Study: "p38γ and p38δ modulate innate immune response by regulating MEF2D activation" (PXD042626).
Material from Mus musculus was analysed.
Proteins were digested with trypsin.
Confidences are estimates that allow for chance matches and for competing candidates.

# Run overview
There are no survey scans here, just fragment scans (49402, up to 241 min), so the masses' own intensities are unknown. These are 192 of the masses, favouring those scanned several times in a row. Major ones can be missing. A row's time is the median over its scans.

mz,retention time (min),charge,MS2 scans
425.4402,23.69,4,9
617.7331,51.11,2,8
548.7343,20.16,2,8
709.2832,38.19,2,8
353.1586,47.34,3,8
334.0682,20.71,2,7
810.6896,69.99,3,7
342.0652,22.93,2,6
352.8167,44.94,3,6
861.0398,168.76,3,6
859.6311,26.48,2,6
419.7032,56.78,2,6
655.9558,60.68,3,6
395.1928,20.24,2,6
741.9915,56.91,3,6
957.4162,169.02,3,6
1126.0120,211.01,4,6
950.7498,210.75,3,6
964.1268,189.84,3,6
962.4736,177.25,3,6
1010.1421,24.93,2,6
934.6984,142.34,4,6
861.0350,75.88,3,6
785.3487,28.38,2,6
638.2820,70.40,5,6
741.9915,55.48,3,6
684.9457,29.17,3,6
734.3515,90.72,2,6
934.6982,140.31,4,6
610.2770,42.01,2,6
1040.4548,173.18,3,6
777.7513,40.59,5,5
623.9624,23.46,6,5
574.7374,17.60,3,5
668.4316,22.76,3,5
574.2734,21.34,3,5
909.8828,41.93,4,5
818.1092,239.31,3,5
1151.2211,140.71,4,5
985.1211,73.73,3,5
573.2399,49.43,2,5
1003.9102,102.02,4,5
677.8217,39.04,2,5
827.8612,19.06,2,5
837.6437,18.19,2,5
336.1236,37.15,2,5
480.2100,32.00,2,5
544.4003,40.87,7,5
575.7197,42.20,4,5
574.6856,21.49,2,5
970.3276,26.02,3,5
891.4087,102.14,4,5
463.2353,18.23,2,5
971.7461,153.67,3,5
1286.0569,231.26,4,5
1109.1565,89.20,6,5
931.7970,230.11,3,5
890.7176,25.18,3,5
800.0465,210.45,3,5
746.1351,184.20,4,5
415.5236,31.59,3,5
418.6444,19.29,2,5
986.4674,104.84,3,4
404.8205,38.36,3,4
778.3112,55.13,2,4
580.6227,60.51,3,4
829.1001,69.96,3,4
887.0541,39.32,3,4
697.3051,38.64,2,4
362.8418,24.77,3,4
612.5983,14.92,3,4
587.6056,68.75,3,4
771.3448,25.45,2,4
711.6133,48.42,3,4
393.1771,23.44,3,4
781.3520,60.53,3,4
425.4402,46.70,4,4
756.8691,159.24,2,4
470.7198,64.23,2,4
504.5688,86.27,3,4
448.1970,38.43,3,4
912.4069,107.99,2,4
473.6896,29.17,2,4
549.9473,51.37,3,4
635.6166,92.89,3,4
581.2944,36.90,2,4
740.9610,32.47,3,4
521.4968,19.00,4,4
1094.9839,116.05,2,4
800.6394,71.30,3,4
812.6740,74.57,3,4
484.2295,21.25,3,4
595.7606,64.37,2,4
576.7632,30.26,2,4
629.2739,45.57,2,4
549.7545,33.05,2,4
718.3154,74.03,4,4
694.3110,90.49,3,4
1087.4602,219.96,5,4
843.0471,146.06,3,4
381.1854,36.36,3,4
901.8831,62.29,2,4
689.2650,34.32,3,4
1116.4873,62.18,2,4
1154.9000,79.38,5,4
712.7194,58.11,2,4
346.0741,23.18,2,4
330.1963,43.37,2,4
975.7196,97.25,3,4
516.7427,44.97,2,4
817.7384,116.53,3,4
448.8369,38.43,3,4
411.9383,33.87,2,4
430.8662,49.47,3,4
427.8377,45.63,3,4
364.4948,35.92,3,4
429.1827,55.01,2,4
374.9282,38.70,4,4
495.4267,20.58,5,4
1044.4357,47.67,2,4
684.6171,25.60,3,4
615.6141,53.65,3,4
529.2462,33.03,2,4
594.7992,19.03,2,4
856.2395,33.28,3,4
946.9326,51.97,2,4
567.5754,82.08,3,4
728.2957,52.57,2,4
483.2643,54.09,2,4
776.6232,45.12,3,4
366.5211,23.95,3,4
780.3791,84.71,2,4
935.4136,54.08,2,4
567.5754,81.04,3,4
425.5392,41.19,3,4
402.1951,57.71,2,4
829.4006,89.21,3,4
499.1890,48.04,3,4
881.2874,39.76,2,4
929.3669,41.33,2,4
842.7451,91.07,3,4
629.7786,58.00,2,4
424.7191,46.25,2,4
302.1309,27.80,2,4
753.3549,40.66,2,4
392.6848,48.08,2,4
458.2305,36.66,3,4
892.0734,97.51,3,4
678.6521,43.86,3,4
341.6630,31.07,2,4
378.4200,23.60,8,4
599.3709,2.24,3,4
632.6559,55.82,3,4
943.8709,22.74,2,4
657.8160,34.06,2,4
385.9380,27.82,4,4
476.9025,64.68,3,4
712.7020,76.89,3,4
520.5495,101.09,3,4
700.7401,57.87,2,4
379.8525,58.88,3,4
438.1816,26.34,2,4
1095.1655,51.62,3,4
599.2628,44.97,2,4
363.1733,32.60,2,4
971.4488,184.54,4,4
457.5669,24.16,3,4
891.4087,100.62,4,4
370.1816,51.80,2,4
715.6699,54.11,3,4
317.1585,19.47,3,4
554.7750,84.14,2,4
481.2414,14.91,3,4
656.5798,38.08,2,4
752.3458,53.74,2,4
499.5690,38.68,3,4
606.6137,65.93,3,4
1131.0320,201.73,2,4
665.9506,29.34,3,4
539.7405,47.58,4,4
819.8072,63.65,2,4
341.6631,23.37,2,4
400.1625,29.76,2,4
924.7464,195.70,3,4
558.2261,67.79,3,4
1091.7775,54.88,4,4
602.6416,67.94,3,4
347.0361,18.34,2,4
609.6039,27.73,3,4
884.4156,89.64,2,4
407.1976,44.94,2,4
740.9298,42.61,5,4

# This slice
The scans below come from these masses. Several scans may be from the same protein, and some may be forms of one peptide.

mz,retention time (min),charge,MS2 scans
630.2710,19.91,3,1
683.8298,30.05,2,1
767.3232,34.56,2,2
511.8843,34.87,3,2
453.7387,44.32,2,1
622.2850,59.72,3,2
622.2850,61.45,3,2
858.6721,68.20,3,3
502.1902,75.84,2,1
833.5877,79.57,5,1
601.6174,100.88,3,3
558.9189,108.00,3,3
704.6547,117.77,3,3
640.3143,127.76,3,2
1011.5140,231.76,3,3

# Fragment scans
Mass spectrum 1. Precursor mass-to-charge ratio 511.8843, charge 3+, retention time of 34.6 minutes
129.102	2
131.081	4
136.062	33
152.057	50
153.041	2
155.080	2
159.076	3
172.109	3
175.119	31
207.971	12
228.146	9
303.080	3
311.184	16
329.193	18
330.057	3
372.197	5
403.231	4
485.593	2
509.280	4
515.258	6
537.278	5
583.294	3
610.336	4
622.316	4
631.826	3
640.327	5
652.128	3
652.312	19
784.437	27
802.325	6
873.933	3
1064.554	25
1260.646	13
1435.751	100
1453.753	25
Explained peaks: 175.119 y1 +R; 329.193 y3 +PG; 515.258 y5 +GE; 228.146 b2 +RA; 311.184 b3-H3PO4; 537.278 b5-H3PO4
Potential peptides: {"RAT(ph)PEPGDDGEPGR": 0.99}
Source protein: Isoform 5 of Rho guanine nucleotide exchange factor 1 (Arhgef1, Q61210-5) (or a close relative)

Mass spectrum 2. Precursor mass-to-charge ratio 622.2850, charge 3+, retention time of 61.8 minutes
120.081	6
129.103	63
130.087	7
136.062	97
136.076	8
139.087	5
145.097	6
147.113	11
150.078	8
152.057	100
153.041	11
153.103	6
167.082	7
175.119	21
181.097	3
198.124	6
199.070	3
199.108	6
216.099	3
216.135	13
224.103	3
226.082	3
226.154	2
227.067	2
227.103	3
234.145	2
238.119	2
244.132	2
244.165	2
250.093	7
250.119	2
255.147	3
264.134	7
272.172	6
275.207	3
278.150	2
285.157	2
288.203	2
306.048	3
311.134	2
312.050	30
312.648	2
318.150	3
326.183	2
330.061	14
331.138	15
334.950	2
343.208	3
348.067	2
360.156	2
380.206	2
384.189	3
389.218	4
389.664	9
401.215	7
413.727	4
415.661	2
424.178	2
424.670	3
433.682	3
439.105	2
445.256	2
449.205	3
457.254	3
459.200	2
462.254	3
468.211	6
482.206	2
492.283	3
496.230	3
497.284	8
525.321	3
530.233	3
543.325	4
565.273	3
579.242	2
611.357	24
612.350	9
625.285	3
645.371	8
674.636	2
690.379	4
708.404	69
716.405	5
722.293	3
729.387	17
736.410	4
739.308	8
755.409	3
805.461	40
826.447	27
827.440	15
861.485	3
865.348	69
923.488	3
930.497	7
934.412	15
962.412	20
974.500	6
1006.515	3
Explained peaks: 175.119 y1 +R; 401.215 y3 +PE; 611.357 y5 +PL; 708.404 y6 +P; 805.461 y7 +P; 496.230 b4; 312.648 b5²⁺ +Q; 739.308 b6 +D; 384.189 y3-NH3; 722.293 b6-NH3; 389.664 b7-H2O²⁺; 865.348 b8-H3PO4; 962.412 b9-H3PO4; 530.233 b10-H3PO4²⁺; 389.218 int. PPPP
Potential peptides: {"SDRHQDGS(ph)PPPPLPER": 0.98}
Source protein: Tyrosine-protein phosphatase non-receptor type 22 (Ptpn22, P29352)

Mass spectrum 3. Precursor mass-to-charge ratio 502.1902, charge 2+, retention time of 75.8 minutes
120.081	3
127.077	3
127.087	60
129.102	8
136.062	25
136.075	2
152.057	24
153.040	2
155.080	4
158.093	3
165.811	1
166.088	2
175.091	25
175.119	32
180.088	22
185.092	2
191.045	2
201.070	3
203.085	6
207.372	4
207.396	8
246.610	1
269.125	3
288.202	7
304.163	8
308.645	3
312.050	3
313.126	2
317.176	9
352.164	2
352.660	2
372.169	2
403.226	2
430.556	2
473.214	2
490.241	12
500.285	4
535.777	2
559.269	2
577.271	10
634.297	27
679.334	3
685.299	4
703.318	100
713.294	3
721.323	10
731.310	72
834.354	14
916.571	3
Explained peaks: 175.119 y1 +R; 304.163 y2 +E; 490.241 y3 +W; 577.271 y4 +S; 634.297 y5 +G; 203.085 b2 +AM; 158.093 y1-NH3; 473.214 y3-NH3; 559.269 y4-H2O; 308.645 y5-H2O²⁺; 703.318 y6-H3PO4; 352.164 y6-H3PO4²⁺; 834.354 y7-H3PO4; 175.091 a2
Potential peptides: {"AMS(ph)GSWER": 0.99}
Source protein: Reticulophagy regulator 3 (Retreg3, Q9CQV4)

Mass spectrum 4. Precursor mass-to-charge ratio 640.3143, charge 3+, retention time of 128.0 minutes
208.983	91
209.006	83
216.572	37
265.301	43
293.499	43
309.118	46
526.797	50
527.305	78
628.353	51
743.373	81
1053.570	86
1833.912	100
Explained peaks: 527.305 y4; 628.353 y5 +T; 743.373 y6 +D; 526.797 y9²⁺ +PLV
Potential peptides: {"ETNLES(ph)LPLVDTHSKR": 0.65, "ET(ph)NLESLPLVDTHSKR": 0.25}
Source protein: Vimentin (Vim, P20152)

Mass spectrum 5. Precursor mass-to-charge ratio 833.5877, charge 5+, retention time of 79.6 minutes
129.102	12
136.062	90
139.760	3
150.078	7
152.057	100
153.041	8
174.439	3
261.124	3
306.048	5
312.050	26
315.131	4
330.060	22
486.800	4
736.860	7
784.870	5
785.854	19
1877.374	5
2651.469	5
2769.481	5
Explained peaks: no assignments
Potential peptides: no peptide assigned

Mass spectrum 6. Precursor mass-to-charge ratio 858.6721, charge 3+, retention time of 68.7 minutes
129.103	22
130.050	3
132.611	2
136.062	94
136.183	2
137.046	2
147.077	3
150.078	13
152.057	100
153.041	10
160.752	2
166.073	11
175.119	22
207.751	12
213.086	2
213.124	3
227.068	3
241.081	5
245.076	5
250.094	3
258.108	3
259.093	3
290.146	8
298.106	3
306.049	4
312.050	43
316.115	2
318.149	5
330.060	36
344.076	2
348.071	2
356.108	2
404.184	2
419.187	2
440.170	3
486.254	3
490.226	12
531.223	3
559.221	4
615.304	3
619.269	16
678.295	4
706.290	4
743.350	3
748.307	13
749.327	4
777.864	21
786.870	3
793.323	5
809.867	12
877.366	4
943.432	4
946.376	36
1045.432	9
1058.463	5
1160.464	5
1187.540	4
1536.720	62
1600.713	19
Explained peaks: 175.119 y1 +R; 290.146 y2 +D; 419.187 y3 +E; 490.226 y4 +A; 619.269 y5 +E; 748.307 y6 +E; 877.366 y7 +E; 486.254 b4; 615.304 b5 +E; 743.350 b6 +Q; 943.432 b8 +EA; 1058.463 b9 +D; 946.376 y8-H3PO4; 1045.432 y9-H3PO4; 1160.464 y10-H3PO4; 298.106 int. EAD-H2O; 316.115 int. EAD
Potential peptides: {"KVEEEQEADEEDVS(ph)EEEAEDR": 0.99}
Source protein: Thioredoxin-related transmembrane protein 1 (Tmx1, Q8VBT0)

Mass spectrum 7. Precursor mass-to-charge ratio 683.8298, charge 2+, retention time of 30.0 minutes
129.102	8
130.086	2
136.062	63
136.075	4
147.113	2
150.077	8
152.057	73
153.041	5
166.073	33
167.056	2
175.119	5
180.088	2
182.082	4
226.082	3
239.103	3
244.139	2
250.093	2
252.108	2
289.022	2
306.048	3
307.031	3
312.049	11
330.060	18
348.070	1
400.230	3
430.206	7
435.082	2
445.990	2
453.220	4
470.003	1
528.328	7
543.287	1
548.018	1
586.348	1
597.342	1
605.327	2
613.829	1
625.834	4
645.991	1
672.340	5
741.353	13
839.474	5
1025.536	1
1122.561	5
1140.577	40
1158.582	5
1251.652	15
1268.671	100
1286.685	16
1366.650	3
Explained peaks: 147.113 y1 +K; 528.328 y4 +PQR; 244.139 b2 +SR; 430.206 b4 +AD; 543.287 b5 +L; 672.340 b6 +E; 129.102 y1-H2O; 130.086 y1-NH3; 597.342 y5-H3PO4; 839.474 y7-H3PO4; 1025.536 y9-H3PO4; 741.353 b7-H3PO4; 1122.561 b10-H3PO4; 1366.650 precursor
Potential peptides: {"SRADLES(ph)PQRK": 0.90}
Source protein: Krueppel-like factor 13 (Klf13, Q9JJZ6)

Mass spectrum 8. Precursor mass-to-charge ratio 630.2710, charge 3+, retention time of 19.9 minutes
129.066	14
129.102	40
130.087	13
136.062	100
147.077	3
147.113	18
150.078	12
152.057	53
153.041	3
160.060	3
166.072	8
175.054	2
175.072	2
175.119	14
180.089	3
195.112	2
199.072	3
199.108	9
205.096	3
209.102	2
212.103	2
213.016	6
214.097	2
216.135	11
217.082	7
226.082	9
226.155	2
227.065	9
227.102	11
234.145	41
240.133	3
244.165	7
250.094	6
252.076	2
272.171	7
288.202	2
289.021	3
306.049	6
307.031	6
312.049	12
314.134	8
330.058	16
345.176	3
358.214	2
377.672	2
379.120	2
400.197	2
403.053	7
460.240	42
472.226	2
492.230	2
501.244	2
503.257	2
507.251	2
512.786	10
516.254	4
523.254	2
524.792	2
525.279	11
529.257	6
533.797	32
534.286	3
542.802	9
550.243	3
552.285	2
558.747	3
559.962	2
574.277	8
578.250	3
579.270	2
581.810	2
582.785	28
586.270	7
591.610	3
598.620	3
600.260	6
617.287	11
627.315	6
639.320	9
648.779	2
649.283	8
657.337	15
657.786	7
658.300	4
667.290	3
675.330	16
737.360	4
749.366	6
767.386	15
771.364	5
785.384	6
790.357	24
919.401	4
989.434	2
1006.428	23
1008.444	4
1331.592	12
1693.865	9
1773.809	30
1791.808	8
Explained peaks: 147.113 y1 +K; 234.145 y2 +S; 460.240 y4 +PE; 574.277 y5 +N; 675.330 y6 +T; 790.357 y7 +D; 919.401 y8 +E; 1006.428 y9 +S; 175.072 b2 +SS; 129.102 y1-H2O; 130.087 y1-NH3; 216.135 y2-H2O; 345.176 y3-H2O; 658.300 y6-NH3; 400.197 b4-H3PO4; 657.337 b6-H3PO4; 785.384 b7-H3PO4; 558.747 b10-H3PO4²⁺; 1331.592 b12-H3PO4; 147.077 a2; 314.134 int. PES
Potential peptides: {"SSS(ph)REKQSEDTNPESK": 0.70, "S(ph)SSREKQSEDTNPESK": 0.20, "SS(ph)SREKQSEDTNPESK": 0.05}
Source protein: Luc7-like protein 3 (Luc7l3, Q5SUF2)

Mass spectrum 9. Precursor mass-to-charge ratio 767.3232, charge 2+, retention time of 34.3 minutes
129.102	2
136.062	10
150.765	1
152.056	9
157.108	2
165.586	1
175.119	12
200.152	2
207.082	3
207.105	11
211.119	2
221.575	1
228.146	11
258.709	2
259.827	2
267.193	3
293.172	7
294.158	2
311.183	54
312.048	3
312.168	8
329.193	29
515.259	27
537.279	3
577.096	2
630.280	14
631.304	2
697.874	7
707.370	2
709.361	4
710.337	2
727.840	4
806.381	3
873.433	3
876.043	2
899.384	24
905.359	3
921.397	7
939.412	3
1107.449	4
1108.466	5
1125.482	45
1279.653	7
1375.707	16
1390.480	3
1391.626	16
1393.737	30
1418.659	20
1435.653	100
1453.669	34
Same neutral mass as scan 1, at another charge and at about the same time. Shared peaks include that scan's b2, y1, y3 and y5.
Explained peaks: 175.119 y1 +R; 329.193 y3 +PG; 515.259 y5 +GE; 630.280 y6 +D; 899.384 y9 +PGD; 1125.482 y11 +PE; 228.146 b2 +RA; 157.108 y1-H2O; 312.168 y3-NH3; 1108.466 y11-NH3; 211.119 b2-NH3; 311.183 b3-H3PO4; 537.279 b5-H3PO4; 806.381 b8-H3PO4; 921.397 b9-H3PO4; 200.152 a2
Potential peptides: {"RAT(ph)PEPGDDGEPGR": 0.99}
Source protein: Isoform 5 of Rho guanine nucleotide exchange factor 1 (Arhgef1, Q61210-5) (or a close relative)

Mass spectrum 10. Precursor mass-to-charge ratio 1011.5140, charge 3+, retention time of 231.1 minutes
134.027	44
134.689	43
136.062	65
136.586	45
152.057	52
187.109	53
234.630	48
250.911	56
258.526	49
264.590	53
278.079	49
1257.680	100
Explained peaks: 1257.680 y11; 187.109 b2 +SV
Potential peptides: {"SVSVDLNVDPS(ph)LQIDIPDALSERDKVK": 0.25, "SVS(ph)VDLNVDPSLQIDIPDALSERDKVK": 0.25, "S(ph)VSVDLNVDPSLQIDIPDALSERDKVK": 0.05, "anything else": 0.45}
Source protein: Sorting nexin-5 (Snx5, Q9D8U8), if the peptide is right

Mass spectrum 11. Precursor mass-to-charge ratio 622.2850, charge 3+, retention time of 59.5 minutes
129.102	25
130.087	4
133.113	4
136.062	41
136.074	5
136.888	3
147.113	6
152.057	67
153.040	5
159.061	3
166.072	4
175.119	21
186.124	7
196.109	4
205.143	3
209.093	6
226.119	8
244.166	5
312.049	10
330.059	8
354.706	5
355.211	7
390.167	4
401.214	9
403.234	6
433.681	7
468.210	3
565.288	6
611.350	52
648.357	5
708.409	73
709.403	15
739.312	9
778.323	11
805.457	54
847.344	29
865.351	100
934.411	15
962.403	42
The same precursor as scan 2, but 2 min earlier. Recurring here: scan 2's b6, y1, y3, y5, y6 and y7.
Explained peaks: 175.119 y1 +R; 401.214 y3 +PE; 611.350 y5 +PL; 708.409 y6 +P; 354.706 y6²⁺; 805.457 y7 +P; 403.234 y7²⁺; 739.312 b6; 778.323 b7-H2O; 865.351 b8-H3PO4; 962.403 b9-H3PO4
Potential peptides: {"SDRHQDGS(ph)PPPPLPER": 0.85, "S(ph)DRHQDGSPPPPLPER": 0.05}
Source protein: Tyrosine-protein phosphatase non-receptor type 22 (Ptpn22, P29352)

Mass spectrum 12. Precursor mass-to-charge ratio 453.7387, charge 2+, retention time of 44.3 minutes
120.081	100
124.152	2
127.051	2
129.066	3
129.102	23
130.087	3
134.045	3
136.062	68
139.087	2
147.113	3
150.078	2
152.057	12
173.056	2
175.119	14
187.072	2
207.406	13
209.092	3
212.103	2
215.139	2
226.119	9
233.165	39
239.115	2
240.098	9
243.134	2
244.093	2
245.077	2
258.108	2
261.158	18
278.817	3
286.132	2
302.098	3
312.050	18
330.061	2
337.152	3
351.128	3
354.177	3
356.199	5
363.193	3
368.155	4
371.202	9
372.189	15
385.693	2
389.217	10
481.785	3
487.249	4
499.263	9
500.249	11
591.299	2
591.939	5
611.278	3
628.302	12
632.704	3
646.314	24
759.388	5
Explained peaks: 147.113 y1 +K; 389.217 y3 +QN; 759.388 y6 +LEQ; 261.158 b2 +FL; 646.314 b5 +EQQ; 129.102 y1-H2O; 130.087 y1-NH3; 371.202 y6-H2O²⁺; 372.189 b3-H2O; 500.249 b4-H2O; 628.302 b5-H2O; 233.165 a2; 215.139 int. LE-CO; 240.098 int. EQ-H2O; 243.134 int. LE; 258.108 int. EQ; 120.081 F immonium
Potential peptides: {"FLEQQNK": 0.65, "anything else": 0.35}
Source protein: Vimentin (Vim, P20152) (or a close relative), if the peptide is right

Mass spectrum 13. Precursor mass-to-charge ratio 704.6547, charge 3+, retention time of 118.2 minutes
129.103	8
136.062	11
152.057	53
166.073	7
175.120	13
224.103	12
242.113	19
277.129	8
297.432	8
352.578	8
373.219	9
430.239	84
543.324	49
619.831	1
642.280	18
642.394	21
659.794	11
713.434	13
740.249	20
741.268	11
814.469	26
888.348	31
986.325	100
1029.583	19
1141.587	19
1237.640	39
Explained peaks: 175.120 y1 +R; 373.219 y3 +PT; 430.239 y4 +G; 543.324 y5 +L; 642.394 y6 +V; 713.434 y7 +A; 814.469 y8 +T; 1029.583 y11 +GSA; 740.249 b6; 986.325 b8 +MD; 642.280 b6-H3PO4; 888.348 b8-H3PO4; 224.103 int. PGS-H2O; 242.113 int. PGS
Potential peptides: {"SRS(ph)DVDMDPGSATAVLGPTR": 0.60, "S(ph)RSDVDMDPGSATAVLGPTR": 0.40}
Source protein: Isoform 5 of Rho guanine nucleotide exchange factor 1 (Arhgef1, Q61210-5) (or a close relative)

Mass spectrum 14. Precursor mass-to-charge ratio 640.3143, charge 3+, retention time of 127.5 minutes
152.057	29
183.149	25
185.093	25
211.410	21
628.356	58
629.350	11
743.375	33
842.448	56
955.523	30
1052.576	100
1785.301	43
Explained peaks: 628.356 y5; 743.375 y6 +D; 842.448 y7 +V; 955.523 y8 +L; 1052.576 y9 +P
Potential peptides: {"ETNLES(ph)LPLVDTHSKR": 0.50, "ET(ph)NLESLPLVDTHSKR": 0.40}
Source protein: Vimentin (Vim, P20152)

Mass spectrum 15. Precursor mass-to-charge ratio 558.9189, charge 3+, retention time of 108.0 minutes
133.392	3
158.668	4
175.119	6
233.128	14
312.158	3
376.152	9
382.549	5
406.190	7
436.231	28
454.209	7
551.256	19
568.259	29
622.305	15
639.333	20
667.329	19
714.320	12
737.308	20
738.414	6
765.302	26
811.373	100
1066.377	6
Explained peaks: 175.119 y1 +R; 436.231 y3 +FN; 551.256 y4 +D; 714.320 y5 +Y; 811.373 y6 +P; 406.190 y6²⁺; 765.302 b6; 568.259 b5-H3PO4; 667.329 b6-H3PO4; 737.308 a6; 376.152 int. PYD
Potential peptides: {"NRNS(ph)NVVPYDFNR": 0.99}
Source protein: Receptor-type tyrosine-protein phosphatase C (Ptprc, P06800)

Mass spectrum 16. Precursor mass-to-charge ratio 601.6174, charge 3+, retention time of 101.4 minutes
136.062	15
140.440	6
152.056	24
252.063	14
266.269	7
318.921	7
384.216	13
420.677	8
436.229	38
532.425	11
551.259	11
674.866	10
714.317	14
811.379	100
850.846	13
Relative to scan 15, the neutral mass is about 128.10 Da heavier. Recurring here: scan 15's y3, y4, y5 and y6.
Explained peaks: 436.229 y3 +FNR; 551.259 y4 +D; 714.317 y5 +Y; 811.379 y6 +P
Potential peptides: {"KNRNS(ph)NVVPYDFNR": 0.90}
Source protein: Receptor-type tyrosine-protein phosphatase C (Ptprc, P06800)

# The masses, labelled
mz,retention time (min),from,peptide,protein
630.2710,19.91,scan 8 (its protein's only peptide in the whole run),SSS(ph)REKQSEDTNPESK (site uncertain),Luc7l3 (rests on one peptide)
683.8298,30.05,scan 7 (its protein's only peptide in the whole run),SRADLES(ph)PQRK,Klf13 (rests on one peptide)
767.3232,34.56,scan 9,RAT(ph)PEPGDDGEPGR,Arhgef1 (or a close relative)
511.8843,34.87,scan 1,RAT(ph)PEPGDDGEPGR,Arhgef1 (or a close relative)
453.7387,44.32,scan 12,FLEQQNK (uncertain),"Vim (or a close relative), if the peptide is right"
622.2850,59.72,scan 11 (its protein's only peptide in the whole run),SDRHQDGS(ph)PPPPLPER (site uncertain),Ptpn22 (rests on one peptide)
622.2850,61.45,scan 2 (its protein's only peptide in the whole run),SDRHQDGS(ph)PPPPLPER,Ptpn22 (rests on one peptide)
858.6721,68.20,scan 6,KVEEEQEADEEDVS(ph)EEEAEDR,Tmx1
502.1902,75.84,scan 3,AMS(ph)GSWER,Retreg3
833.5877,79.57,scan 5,unlabelled,-
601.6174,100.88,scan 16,KNRNS(ph)NVVPYDFNR,Ptprc
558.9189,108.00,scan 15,NRNS(ph)NVVPYDFNR,Ptprc
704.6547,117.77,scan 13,SRS(ph)DVDMDPGSATAVLGPTR (site uncertain),Arhgef1 (or a close relative)
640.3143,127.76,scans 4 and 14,ETNLES(ph)LPLVDTHSKR (site uncertain),Vim
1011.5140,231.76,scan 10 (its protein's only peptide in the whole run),SVSVDLNVDPS(ph)LQIDIPDALSERDKVK (only a guess),"Snx5, if the peptide is right (rests on one peptide)"

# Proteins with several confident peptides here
- Scans 1, 9 and 13: 2 peptides of Isoform 5 of Rho guanine nucleotide exchange factor 1 (Arhgef1, Q61210-5). These scans cover residues 410-443 of its 979 residues. Each could also come from a close relative.
- Scans 15 and 16: 2 peptides of Receptor-type tyrosine-protein phosphatase C (Ptprc, P06800). These scans cover residues 960-973 of its 1293 residues.